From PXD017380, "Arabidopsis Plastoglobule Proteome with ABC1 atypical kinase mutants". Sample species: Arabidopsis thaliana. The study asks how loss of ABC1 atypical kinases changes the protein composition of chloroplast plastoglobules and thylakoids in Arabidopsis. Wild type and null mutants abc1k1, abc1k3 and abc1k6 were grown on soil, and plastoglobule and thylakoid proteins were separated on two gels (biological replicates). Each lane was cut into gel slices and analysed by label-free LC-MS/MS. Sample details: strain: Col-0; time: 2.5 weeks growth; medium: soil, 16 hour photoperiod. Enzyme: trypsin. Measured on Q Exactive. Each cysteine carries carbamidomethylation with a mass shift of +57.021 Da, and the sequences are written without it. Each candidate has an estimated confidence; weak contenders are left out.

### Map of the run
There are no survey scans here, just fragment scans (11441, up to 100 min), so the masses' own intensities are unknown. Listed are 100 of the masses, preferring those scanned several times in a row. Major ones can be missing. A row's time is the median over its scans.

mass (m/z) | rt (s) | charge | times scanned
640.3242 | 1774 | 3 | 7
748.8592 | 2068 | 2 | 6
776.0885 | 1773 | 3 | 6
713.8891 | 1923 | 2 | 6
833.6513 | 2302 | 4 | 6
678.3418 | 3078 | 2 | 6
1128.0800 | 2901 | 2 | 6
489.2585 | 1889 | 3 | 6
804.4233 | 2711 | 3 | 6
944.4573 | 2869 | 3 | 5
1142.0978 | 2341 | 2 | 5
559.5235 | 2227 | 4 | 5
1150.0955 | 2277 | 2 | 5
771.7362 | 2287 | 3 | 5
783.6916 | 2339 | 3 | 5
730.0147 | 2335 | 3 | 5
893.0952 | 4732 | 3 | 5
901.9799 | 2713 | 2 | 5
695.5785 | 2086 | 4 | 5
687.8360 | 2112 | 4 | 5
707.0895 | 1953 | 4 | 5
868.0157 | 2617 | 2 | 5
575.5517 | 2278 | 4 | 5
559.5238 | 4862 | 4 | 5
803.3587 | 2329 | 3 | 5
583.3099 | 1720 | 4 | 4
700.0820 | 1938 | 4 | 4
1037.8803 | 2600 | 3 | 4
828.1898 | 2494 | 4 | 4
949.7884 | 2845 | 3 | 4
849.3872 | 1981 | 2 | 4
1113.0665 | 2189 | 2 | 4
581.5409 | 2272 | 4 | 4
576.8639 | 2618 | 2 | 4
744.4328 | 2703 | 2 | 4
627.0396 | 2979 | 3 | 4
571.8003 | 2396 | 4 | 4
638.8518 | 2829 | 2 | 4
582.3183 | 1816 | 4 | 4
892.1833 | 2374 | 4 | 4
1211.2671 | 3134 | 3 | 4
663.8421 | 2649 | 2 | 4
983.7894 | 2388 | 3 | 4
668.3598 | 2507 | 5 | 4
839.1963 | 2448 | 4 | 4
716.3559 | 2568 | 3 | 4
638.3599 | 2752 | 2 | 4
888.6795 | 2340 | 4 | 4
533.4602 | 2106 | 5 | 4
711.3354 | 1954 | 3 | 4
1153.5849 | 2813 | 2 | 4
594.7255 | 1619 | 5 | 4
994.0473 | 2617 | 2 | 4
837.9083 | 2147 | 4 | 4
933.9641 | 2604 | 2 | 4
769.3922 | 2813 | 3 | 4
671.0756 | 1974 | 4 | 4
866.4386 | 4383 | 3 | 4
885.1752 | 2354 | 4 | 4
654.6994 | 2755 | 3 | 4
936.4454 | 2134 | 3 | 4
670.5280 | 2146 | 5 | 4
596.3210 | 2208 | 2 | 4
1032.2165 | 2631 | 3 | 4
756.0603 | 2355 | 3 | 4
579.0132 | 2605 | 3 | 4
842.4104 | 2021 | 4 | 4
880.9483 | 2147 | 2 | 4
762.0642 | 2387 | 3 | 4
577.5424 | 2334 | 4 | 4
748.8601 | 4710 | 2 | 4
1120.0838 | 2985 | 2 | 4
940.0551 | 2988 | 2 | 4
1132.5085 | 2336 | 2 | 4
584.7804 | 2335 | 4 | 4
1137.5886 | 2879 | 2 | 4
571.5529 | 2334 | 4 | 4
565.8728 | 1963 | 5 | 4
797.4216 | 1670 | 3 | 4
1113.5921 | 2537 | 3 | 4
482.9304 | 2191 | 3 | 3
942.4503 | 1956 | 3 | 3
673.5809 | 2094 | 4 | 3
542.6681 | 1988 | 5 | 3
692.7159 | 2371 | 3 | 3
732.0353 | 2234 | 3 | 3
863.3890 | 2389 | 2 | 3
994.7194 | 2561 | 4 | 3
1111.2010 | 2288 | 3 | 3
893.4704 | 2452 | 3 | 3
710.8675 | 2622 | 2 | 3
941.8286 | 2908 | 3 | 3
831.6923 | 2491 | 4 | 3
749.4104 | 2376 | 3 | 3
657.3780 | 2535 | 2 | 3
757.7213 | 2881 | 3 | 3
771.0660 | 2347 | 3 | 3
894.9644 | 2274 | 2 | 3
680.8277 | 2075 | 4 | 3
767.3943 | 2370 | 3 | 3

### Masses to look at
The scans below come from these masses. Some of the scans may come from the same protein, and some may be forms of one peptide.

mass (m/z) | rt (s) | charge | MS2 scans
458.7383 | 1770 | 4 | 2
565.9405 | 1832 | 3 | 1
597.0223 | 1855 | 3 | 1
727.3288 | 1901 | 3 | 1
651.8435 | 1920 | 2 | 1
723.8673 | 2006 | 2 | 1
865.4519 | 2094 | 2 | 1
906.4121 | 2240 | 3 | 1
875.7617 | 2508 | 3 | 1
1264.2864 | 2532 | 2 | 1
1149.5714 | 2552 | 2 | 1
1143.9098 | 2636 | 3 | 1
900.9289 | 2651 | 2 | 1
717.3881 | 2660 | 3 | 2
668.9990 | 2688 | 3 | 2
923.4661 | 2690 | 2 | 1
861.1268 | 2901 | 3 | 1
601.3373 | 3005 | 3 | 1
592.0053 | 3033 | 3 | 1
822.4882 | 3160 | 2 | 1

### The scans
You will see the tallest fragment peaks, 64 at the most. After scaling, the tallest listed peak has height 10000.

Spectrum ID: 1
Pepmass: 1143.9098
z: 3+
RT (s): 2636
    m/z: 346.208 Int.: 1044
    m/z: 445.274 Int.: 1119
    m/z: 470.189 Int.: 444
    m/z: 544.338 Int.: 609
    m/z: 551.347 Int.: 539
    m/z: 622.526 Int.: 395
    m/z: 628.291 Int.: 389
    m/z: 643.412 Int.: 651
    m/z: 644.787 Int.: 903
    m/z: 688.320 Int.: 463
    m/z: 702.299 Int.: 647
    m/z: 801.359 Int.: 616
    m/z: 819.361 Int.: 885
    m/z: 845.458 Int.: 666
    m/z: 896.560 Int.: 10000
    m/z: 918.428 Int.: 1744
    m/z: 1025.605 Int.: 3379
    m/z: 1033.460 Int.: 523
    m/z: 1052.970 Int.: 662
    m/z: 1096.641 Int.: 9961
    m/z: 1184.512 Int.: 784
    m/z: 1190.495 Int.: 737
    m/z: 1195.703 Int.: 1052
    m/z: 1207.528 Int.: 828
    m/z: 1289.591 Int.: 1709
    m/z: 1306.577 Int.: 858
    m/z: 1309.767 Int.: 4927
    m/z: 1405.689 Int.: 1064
Rank 1: LVSEGDSMVDSSVVDSVDADINVAEPGVVVVGAAK
Estimated probability: 0.90
From: Translocase of chloroplast 159, chloroplastic (TOC159, O81283)
Matched peaks:
y4	346.208
y5 +V	445.274
y6 +V	544.338
y7 +V	643.412
y10 +PGV	896.560
y11 +E	1025.605
y12 +A	1096.641
y13 +V	1195.703
y14 +N	1309.767
b7	688.320
b8 +M	819.361
b9 +V	918.428
b10 +D	1033.460
b12 +SS	1207.528
b13 +V	1306.577
b8-18	801.359

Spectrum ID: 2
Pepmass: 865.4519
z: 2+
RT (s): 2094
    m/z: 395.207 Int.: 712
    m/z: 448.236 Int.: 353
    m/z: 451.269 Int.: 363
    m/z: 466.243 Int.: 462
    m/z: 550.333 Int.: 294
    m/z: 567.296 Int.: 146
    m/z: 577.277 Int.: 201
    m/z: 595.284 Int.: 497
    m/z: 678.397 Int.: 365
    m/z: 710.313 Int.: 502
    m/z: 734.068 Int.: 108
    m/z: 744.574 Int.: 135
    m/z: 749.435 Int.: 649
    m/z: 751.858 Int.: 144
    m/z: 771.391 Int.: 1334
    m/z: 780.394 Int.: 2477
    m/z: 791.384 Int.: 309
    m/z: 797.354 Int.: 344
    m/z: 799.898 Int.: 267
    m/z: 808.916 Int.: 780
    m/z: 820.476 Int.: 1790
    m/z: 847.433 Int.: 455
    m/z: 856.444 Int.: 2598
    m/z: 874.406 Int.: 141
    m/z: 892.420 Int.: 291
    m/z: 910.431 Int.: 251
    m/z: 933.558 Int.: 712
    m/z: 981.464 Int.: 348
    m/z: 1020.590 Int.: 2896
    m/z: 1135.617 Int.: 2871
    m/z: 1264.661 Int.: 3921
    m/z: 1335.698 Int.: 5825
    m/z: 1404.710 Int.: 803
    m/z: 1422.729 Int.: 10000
Rank 1: LGHSAEDSIAAQVLYR
Estimated probability: 0.99
From: Translocase of chloroplast 159, chloroplastic (TOC159, O81283)
Matched peaks:
y3 +LYR	451.269
y4 +V	550.333
y5 +Q	678.397
y6 +A	749.435
y7 +A	820.476
y8 +I	933.558
y9 +S	1020.590
y10 +D	1135.617
y11 +E	1264.661
y12 +A	1335.698
y13 +S	1422.729
y14^2 +H	780.394
y15^2 +G	808.916
b4	395.207
b5 +A	466.243
b6 +E	595.284
b7 +D	710.313
b8 +S	797.354
b9 +I	910.431
b10 +A	981.464
y13-18	1404.710
y14-18^2	771.391
y15-18^2	799.898
b5-18	448.236
b6-18	577.277
b9-18	892.420
a6	567.296
precursor-18^2	856.444

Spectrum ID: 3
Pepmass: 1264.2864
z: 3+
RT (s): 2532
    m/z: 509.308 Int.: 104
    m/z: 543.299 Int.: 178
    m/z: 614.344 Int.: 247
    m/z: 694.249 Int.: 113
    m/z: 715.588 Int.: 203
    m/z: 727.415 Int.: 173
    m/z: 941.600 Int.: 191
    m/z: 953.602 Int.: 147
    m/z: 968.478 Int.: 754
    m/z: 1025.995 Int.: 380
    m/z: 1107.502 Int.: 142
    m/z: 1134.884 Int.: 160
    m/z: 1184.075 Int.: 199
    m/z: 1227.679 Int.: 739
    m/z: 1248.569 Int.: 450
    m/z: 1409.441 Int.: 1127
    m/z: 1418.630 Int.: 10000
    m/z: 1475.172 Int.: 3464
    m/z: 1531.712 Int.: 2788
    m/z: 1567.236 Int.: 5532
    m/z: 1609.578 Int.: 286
Rank 1: LFAGPGIALLPEDEAEDDYAETEDGGGDSIRPVTIR with an M+2 precursor
Estimated probability: 0.90
From: ABC transporter G family member 7 (ABCG7, Q9ZU35)
Matched peaks:
y8	941.600
y12	1227.679
y12^2	614.344
y18^2	968.478
y19^2 +D	1025.995
y26^2	1418.630
y27^2 +L	1475.172
y28^2 +L	1531.712
y29^2 +A	1567.236
b6	543.299
b8 +IA	727.415

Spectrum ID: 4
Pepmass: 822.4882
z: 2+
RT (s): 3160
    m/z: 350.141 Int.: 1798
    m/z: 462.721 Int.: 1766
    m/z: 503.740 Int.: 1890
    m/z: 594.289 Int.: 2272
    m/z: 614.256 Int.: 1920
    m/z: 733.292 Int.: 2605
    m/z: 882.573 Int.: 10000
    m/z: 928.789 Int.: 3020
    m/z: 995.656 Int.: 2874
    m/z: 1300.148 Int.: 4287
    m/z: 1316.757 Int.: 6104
Rank 1: DIVSSFLPEVILALK
Estimated probability: 0.60
From: Nodulin-like protein (At2g34350, O80784), if the peptide is right
Matched peaks:
y8	882.573
y9 +L	995.656
y12 +SSF	1316.757

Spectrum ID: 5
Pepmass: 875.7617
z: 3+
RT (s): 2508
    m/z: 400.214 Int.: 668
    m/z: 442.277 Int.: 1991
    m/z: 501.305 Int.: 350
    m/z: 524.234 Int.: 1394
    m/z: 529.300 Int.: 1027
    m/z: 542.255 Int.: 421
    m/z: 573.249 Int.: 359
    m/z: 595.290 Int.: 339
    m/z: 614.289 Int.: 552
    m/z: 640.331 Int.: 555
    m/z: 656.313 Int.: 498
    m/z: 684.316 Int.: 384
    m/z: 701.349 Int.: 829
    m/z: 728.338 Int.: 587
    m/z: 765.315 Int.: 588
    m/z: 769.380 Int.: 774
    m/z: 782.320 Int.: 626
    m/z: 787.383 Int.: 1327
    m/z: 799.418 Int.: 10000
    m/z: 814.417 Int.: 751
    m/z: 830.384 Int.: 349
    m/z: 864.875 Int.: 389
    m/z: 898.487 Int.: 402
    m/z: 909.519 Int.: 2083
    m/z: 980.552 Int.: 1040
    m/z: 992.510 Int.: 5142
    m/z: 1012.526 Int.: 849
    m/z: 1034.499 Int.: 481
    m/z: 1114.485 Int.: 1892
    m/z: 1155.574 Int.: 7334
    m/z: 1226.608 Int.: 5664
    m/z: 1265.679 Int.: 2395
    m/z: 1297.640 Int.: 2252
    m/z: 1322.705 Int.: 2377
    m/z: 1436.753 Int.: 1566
Rank 1: TISNIEEPDDLTAAYDGNFELAVK
Estimated probability: 0.90
From: Translocase of chloroplast 159, chloroplastic (TOC159, O81283)
Matched peaks:
y9	992.510
y10 +Y	1155.574
y11 +A	1226.608
y12 +A	1297.640
b5	529.300
b7 +EE	787.383
b10 +PDD	1114.485
b6-18	640.331
b7-18	769.380
a5	501.305
Likely interfering peptide: LISELEELEGENEENVPMEPGIR (3+), giving y4 442.277, y7 799.418, b7 814.417, y8 898.487, y9 1012.526

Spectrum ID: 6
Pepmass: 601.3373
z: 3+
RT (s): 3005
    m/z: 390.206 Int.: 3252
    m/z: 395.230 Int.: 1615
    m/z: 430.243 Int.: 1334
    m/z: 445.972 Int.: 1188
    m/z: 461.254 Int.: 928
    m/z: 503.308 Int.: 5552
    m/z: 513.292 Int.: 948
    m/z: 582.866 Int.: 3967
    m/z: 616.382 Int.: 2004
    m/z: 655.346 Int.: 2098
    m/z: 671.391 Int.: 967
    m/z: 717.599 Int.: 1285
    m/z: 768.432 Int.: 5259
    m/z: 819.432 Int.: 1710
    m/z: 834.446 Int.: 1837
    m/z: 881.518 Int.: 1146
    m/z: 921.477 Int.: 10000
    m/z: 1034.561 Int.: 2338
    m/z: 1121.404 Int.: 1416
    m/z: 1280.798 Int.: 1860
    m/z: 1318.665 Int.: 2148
Rank 1: SPPLPYLLSW[Dioxidation]LLQSR
Estimated probability: 0.90
From: Translocase of chloroplast 159, chloroplastic (TOC159, O81283)
Matched peaks:
y3 +QSR	390.206
y5 +LL	616.382
y6 +W[Dioxidation]	834.446
y7 +S	921.477
y8 +L	1034.561
b4	395.230
b6 +PY	655.346
b7 +L	768.432
b8 +L	881.518

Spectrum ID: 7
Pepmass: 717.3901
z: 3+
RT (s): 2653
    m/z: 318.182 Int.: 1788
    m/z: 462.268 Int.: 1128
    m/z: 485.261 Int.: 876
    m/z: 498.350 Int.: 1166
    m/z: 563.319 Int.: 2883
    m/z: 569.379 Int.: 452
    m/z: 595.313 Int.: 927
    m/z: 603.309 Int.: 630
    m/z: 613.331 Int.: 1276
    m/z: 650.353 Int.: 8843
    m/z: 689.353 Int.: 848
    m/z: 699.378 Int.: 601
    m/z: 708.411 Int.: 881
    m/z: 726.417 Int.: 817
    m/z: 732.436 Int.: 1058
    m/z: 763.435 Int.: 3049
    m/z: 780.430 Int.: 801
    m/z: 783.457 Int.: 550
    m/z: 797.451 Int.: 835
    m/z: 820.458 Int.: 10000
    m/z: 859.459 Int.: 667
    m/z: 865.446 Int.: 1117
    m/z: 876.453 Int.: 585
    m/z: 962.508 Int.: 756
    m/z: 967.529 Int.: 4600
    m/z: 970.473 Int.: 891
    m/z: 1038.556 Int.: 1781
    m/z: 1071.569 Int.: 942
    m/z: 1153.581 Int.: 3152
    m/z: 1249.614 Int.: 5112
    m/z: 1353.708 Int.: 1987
Rank 1: SILGNQIASIDAFGLSTTSVR
Estimated probability: 0.99
From: Translocase of chloroplast 159, chloroplastic (TOC159, O81283)
Matched peaks:
y4	462.268
y5 +T	563.319
y6 +S	650.353
y7 +L	763.435
y8 +G	820.458
y9 +F	967.529
y10 +A	1038.556
y11 +D	1153.581
y13 +SI	1353.708
b6	613.331
b7 +I	726.417
b8 +A	797.451
b6-18	595.313
b7-18	708.411
b8-17	780.430
internal FGL	318.182

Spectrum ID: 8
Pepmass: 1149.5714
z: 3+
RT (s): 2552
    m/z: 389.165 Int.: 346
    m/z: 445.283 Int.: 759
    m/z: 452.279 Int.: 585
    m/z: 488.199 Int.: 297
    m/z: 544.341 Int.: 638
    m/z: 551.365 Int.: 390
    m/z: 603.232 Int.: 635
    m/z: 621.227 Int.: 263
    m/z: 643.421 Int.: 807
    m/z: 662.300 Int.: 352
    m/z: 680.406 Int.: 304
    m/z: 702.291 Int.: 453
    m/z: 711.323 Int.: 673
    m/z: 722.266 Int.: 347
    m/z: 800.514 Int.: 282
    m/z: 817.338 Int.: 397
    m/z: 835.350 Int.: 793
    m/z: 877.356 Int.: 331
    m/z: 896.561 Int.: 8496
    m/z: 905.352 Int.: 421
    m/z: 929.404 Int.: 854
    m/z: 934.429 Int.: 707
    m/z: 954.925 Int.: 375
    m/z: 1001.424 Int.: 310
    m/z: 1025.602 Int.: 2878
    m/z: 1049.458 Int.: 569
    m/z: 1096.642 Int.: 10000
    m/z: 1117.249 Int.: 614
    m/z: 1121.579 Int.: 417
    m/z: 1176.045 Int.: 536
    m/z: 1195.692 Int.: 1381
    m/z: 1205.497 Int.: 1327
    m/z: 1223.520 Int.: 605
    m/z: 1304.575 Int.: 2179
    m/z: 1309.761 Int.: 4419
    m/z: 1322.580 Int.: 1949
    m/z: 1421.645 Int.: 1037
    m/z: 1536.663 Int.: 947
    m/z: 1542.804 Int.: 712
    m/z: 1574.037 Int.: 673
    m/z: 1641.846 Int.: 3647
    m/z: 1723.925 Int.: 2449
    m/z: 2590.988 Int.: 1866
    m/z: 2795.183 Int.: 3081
Rank 1: LVSEGDSM[Oxidation]VDSSVVDSVDADINVAEPGVVVVGAAK with an M+1 precursor
Estimated probability: 0.90
From: Translocase of chloroplast 159, chloroplastic (TOC159, O81283)
Matched peaks:
y5	445.283
y6 +V	544.341
y7 +V	643.421
y10 +PGV	896.561
y11 +E	1025.602
y12 +A	1096.642
y13 +V	1195.692
y14 +N	1309.761
y18	1723.925
b8	835.350
b9 +V	934.429
b10 +D	1049.458
b12 +SS	1223.520
b13 +V	1322.580
b14 +V	1421.645
b15 +D	1536.663
b8-18	817.338
b12-18	1205.497
b13-18	1304.575
internal VDSS	389.165

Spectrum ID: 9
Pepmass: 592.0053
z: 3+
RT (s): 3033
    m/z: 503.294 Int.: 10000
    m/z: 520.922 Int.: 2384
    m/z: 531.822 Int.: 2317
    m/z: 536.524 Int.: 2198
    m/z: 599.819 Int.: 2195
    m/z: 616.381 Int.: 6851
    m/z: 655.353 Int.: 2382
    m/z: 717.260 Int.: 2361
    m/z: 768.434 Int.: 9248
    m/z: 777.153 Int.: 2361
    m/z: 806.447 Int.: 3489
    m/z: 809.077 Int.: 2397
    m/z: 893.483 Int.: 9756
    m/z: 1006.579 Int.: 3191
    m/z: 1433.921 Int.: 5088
Rank 1: SPPLPYLLSW[Trp->Kynurenin]LLQSR
Estimated probability: 0.40
From: Translocase of chloroplast 159, chloroplastic (TOC159, O81283), if the peptide is right
Matched peaks:
y4	503.294
y5 +L	616.381
y6 +W[Trp->Kynurenin]	806.447
y7 +S	893.483
y8 +L	1006.579
b6	655.353
b7 +L	768.434

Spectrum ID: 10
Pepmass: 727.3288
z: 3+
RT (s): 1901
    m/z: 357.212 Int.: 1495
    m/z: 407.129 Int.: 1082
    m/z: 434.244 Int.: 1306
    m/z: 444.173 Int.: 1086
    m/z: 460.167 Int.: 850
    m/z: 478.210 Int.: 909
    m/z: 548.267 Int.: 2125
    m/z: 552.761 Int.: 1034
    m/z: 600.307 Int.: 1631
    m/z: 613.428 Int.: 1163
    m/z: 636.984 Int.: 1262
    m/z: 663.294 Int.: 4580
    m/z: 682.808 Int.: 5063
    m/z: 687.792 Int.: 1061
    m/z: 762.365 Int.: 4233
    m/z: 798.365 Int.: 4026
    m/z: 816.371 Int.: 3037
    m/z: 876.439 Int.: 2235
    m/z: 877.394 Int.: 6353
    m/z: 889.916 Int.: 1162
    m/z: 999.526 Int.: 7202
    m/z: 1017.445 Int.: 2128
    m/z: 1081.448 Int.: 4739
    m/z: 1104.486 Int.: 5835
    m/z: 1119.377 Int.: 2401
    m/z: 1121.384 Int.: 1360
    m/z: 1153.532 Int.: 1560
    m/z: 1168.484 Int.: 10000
Rank 1: TAIAQDESPVSGM[Oxidation]DVDNTADK
Estimated probability: 0.90
From: Nodulin-like protein (At2g34350, O80784)
Matched peaks:
y5	548.267
y6 +D	663.294
y7 +V	762.365
y8 +D	877.394
y10 +GM[Oxidation]	1081.448
y11 +S	1168.484
y13^2 +PV	682.808
b4	357.212
b6 +QD	600.307
b8 +ES	816.371
y10-64	1017.445
y11-64	1104.486
b8-18	798.365
internal AQDE	444.173
internal QDES	460.167

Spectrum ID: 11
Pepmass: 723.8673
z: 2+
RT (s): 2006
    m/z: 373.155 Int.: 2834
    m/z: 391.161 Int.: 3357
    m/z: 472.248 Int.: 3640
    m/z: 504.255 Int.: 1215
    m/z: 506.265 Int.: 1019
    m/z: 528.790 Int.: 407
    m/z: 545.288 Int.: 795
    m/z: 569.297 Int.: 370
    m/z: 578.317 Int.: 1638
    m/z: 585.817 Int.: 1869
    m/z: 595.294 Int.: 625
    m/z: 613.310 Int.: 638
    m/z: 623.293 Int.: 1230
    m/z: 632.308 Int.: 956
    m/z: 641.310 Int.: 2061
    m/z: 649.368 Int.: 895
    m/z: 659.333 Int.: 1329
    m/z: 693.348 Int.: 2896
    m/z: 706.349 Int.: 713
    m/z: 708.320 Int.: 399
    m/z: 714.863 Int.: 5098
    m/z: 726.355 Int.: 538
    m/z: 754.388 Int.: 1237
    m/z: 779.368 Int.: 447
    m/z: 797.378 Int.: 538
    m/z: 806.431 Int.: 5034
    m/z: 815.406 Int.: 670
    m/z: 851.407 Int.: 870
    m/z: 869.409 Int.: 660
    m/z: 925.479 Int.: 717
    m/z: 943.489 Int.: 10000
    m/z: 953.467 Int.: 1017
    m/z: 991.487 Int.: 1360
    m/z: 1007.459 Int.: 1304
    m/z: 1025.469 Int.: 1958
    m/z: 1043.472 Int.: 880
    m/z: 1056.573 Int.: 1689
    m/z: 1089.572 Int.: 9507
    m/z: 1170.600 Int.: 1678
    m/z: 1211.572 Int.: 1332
Rank 1: EFNIHLDSSVSAK
Estimated probability: 0.99
From: Translocase of chloroplast 159, chloroplastic (TOC159, O81283)
Matched peaks:
y6	578.317
y7 +D	693.348
y8 +L	806.431
y9 +H	943.489
y9^2	472.248
y10 +I	1056.573
y10^2	528.790
y11 +N	1170.600
y11^2	585.817
y12^2 +F	659.333
b3 +EFN	391.161
b4 +I	504.255
b5 +H	641.310
b6 +L	754.388
b7 +D	869.409
b9 +SS	1043.472
y9-18	925.479
b3-18	373.155
b5-18	623.293
b7-18	851.407
b9-18	1025.469
b11-18	1211.572
a5	613.310
precursor-18^2	714.863

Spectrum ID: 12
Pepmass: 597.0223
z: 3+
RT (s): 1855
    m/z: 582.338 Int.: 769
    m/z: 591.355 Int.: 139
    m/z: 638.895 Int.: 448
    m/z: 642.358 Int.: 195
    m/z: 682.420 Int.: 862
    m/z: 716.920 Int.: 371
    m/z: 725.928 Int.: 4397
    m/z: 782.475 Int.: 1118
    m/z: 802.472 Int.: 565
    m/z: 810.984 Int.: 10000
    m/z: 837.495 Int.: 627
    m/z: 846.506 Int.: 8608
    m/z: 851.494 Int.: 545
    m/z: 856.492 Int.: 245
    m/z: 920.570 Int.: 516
Rank 1: PAGLSSSLRPLKPAAAPR
Estimated probability: 0.90
From: Translocase of chloroplast 159, chloroplastic (TOC159, O81283)
Matched peaks:
y6	582.338
y9 +PLK	920.570
y12^2 +SLR	638.895
y13^2 +S	682.420
y14^2 +S	725.928
y15^2 +L	782.475
y16^2 +G	810.984
y17^2 +A	846.506
y14-18^2	716.920
y16-17^2	802.472
y17-18^2	837.495
precursor-17^3	591.355

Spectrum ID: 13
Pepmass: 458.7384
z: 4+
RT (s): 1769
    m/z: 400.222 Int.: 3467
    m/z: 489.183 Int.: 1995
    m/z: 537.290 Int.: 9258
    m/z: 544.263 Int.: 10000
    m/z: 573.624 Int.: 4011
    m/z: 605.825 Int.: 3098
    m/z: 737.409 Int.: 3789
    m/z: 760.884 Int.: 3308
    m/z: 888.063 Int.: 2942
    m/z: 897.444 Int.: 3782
Rank 1: LAQDGHTVICSIHQPR
Estimated probability: 0.90
From: ABC transporter G family member 7 (ABCG7, Q9ZU35)
Matched peaks:
y3 +QPR	400.222
y4 +H	537.290
y6 +SI	737.409
y7 +C	897.444
y10^2 +TVI	605.825
y15^3	573.624

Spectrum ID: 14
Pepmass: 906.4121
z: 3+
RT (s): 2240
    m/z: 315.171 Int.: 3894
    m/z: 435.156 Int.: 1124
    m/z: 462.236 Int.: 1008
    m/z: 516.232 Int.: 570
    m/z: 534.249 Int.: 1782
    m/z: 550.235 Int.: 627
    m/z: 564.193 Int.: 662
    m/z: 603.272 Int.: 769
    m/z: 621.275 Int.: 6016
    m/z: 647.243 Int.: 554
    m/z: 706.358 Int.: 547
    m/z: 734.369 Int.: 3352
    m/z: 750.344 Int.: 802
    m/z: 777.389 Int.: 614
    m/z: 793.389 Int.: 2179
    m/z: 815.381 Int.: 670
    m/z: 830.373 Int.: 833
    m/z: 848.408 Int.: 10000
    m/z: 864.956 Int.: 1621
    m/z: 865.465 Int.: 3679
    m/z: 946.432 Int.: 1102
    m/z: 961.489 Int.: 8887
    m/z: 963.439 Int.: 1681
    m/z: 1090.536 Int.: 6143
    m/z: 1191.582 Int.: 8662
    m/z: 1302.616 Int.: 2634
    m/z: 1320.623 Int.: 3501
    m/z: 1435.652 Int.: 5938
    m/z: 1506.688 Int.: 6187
Rank 1: SNIFSNSNVTM[Oxidation]ADETEINLSEEEK
Estimated probability: 0.99
From: Translocase of chloroplast 159, chloroplastic (TOC159, O81283)
Matched peaks:
y4	534.249
y5 +S	621.275
y6 +L	734.369
y7 +N	848.408
y8 +I	961.489
y9 +E	1090.536
y10 +T	1191.582
y11 +E	1320.623
y12 +D	1435.652
y13 +A	1506.688
b3 +SNI	315.171
b4 +F	462.236
b7 +SNS	750.344
y4-18	516.232
y5-18	603.272
y11-18	1302.616
b9-17	946.432
internal TM[Oxidation]AD	435.156

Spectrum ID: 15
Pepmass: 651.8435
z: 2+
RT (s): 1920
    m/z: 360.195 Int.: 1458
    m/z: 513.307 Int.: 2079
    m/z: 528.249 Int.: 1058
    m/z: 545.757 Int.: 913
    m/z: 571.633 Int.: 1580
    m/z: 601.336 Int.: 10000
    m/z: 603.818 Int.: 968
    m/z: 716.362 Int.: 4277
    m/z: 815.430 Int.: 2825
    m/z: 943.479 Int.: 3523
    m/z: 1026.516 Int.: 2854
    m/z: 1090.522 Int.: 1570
Rank 1: IVM[Oxidation]QVDPELSR
Estimated probability: 0.99
From: Dynamin-like protein ARC5 (ARC5, Q84N64)
Matched peaks:
y5	601.336
y6 +D	716.362
y7 +V	815.430
y8 +Q	943.479
y9 +M[Oxidation]	1090.522
y9^2	545.757
b3 +IVM[Oxidation]	360.195
y9-64	1026.516

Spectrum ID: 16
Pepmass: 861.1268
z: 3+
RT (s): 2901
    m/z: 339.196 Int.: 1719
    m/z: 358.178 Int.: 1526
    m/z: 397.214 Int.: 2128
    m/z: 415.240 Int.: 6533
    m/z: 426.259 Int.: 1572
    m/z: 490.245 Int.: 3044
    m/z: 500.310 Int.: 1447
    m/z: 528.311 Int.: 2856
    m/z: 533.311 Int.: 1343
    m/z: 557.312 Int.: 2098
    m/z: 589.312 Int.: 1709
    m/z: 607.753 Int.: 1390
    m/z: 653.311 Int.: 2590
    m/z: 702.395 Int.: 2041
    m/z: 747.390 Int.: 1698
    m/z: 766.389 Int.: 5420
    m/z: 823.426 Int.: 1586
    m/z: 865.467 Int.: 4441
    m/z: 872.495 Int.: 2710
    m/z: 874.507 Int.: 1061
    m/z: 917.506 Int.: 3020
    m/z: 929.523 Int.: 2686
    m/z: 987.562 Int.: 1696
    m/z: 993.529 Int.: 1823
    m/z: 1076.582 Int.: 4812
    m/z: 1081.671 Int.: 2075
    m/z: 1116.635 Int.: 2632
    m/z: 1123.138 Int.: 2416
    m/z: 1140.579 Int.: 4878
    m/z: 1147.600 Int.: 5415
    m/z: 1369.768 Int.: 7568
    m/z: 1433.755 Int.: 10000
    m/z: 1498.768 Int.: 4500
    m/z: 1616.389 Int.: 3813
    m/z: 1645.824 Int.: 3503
Rank 1: TIAEIPIGAAFPLM[Oxidation]FGAVLYPM[Oxidation]AR
Estimated probability: 0.90
From: ABC transporter G family member 7 (ABCG7, Q9ZU35)
Matched peaks:
y4	490.245
y5 +Y	653.311
y6 +L	766.389
y7 +V	865.467
y9 +GA	993.529
y10 +F	1140.579
b5	528.311
y5-64	589.312
y6-64	702.395
y9-64	929.523
b4-18	397.214
a5	500.310
internal PLM[Oxidation]	358.178
internal PIGAAF	557.312

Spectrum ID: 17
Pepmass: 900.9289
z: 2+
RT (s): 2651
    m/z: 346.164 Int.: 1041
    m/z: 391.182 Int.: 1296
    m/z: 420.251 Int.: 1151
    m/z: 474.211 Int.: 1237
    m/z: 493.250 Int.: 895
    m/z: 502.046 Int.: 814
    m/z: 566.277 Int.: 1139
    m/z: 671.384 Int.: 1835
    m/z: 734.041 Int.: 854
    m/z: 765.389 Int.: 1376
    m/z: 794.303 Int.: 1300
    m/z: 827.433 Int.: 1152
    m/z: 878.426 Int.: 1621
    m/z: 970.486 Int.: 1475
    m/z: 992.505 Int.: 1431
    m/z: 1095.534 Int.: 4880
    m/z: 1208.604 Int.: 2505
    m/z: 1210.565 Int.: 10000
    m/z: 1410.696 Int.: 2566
Rank 1: WGFTVDGDDLFQSVSK
Estimated probability: 0.90
From: Stromal processing peptidase, chloroplastic (SPP, Q9FIH8)
Matched peaks:
y4	420.251
y10	1095.534
y11 +D	1210.565
y13 +TV	1410.696
b3 +WGF	391.182

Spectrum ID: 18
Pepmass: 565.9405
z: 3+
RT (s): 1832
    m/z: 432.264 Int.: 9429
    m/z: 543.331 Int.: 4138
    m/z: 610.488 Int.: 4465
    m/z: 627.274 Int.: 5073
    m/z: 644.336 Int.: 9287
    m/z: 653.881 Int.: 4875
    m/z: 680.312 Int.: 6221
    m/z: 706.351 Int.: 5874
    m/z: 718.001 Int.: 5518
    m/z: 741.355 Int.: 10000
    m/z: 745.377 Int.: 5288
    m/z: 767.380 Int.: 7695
Rank 1: VDAFAM[Oxidation]GDKTPDASVR
Estimated probability: 0.90
From: hypothetical protein (AN1_LOCUS26742, A0A654GF01)
Matched peaks:
y4	432.264
y6 +PD	644.336
y7 +T	745.377
y14^2	741.355

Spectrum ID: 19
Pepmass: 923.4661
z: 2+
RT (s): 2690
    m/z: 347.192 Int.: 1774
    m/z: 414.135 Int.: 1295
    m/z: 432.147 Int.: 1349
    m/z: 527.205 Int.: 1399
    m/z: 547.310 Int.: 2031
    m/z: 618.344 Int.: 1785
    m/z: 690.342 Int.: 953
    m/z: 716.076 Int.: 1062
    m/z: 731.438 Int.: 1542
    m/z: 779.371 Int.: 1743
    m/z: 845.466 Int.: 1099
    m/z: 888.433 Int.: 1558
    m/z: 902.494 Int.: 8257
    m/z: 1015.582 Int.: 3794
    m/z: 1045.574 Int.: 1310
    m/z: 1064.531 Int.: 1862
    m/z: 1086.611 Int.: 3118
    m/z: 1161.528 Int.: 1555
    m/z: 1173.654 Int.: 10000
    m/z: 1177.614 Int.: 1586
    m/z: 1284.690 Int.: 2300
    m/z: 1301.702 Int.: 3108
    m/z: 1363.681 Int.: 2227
Rank 1: DDGGSLQSAIGNLASIAEK
Estimated probability: 0.99
From: Nodulin-like protein (At2g34350, O80784)
Matched peaks:
y3 +AEK	347.192
y5 +SI	547.310
y6 +A	618.344
y7 +L	731.438
y8 +N	845.466
y9 +G	902.494
y10 +I	1015.582
y11 +A	1086.611
y12 +S	1173.654
y13 +Q	1301.702
y13-17	1284.690
b6-18	527.205

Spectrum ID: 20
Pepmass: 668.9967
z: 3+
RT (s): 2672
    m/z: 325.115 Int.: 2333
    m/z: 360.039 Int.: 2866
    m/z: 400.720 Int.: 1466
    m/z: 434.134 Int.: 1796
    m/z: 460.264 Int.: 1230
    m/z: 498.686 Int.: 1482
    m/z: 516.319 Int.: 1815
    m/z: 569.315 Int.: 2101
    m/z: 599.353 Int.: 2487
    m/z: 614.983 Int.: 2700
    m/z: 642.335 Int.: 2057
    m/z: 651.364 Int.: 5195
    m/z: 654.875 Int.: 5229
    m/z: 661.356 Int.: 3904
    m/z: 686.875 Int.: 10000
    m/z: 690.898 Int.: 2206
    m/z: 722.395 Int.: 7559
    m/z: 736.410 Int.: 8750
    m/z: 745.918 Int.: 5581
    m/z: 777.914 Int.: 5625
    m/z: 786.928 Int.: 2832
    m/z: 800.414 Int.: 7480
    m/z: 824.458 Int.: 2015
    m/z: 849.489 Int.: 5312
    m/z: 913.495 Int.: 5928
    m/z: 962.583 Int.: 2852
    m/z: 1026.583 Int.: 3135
Rank 1: DNGM[Oxidation]QAAFQLLHM[Oxidation]VLER
Estimated probability: 0.99
From: Stromal processing peptidase, chloroplastic (SPP, Q9FIH8)
Matched peaks:
y4	516.319
y6 +HM[Oxidation]	800.414
y7 +L	913.495
y8 +L	1026.583
y10^2 +FQ	651.364
y11^2 +A	686.875
y12^2 +A	722.395
b4	434.134
y5-64	599.353
y6-64	736.410
y8-64	962.583
y9-17^2	569.315
y11-64^2	654.875
y13-17^2	777.914

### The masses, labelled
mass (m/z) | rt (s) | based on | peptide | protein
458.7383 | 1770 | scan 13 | LAQDGHTVICSIHQPR | ABCG7
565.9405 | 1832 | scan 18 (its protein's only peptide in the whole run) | VDAFAM[Oxidation]GDKTPDASVR | hypothetical protein (A0A654GF01) (rests on one peptide)
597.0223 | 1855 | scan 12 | PAGLSSSLRPLKPAAAPR | TOC159
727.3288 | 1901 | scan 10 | TAIAQDESPVSGM[Oxidation]DVDNTADK | Nodulin-like protein (O80784)
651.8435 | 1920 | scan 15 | IVM[Oxidation]QVDPELSR | ARC5
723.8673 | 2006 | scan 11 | EFNIHLDSSVSAK | TOC159
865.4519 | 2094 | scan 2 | LGHSAEDSIAAQVLYR | TOC159
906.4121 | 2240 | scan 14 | SNIFSNSNVTM[Oxidation]ADETEINLSEEEK | TOC159
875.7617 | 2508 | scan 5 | TISNIEEPDDLTAAYDGNFELAVK | TOC159
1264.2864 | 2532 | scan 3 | LFAGPGIALLPEDEAEDDYAETEDGGGDSIRPVTIR with an M+2 precursor | ABCG7
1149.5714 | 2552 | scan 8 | LVSEGDSM[Oxidation]VDSSVVDSVDADINVAEPGVVVVGAAK with an M+1 precursor | TOC159
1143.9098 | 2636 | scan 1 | LVSEGDSMVDSSVVDSVDADINVAEPGVVVVGAAK | TOC159
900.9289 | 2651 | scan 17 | WGFTVDGDDLFQSVSK | SPP
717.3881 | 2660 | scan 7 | SILGNQIASIDAFGLSTTSVR | TOC159
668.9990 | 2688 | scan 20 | DNGM[Oxidation]QAAFQLLHM[Oxidation]VLER | SPP
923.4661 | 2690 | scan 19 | DDGGSLQSAIGNLASIAEK | Nodulin-like protein (O80784)
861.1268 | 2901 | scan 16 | TIAEIPIGAAFPLM[Oxidation]FGAVLYPM[Oxidation]AR | ABCG7
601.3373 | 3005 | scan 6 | SPPLPYLLSW[Dioxidation]LLQSR | TOC159
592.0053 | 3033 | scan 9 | SPPLPYLLSW[Trp->Kynurenin]LLQSR (only a guess) | TOC159, if the peptide is right
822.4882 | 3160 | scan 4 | DIVSSFLPEVILALK (uncertain) | Nodulin-like protein (O80784), if the peptide is right

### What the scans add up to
- Scans 1, 2, 5, 6, 7, 8, 11, 12 and 14: 8 peptides of Translocase of chloroplast 159, chloroplastic (TOC159, O81283). These scans cover residues 459-493, 509-532, 740-757, 761-784, 804-819, 874-894, 1095-1109 and 1302-1314 of its 1503 residues. Scan 9 may belong here too.
- Scans 3, 13 and 16: 3 peptides of ABC transporter G family member 7 (ABCG7, Q9ZU35). These scans cover residues 36-71, 261-276 and 492-515 of its 725 residues.
- Scans 10 and 19: 2 peptides of Nodulin-like protein (At2g34350, O80784). These scans cover residues 1726-1744 and 1764-1784 of its 2301 residues. Scan 4 may belong here too.
- Scans 17 and 20: 2 peptides of Stromal processing peptidase, chloroplastic (SPP, Q9FIH8). These scans cover residues 857-873 and 1021-1036 of its 1265 residues.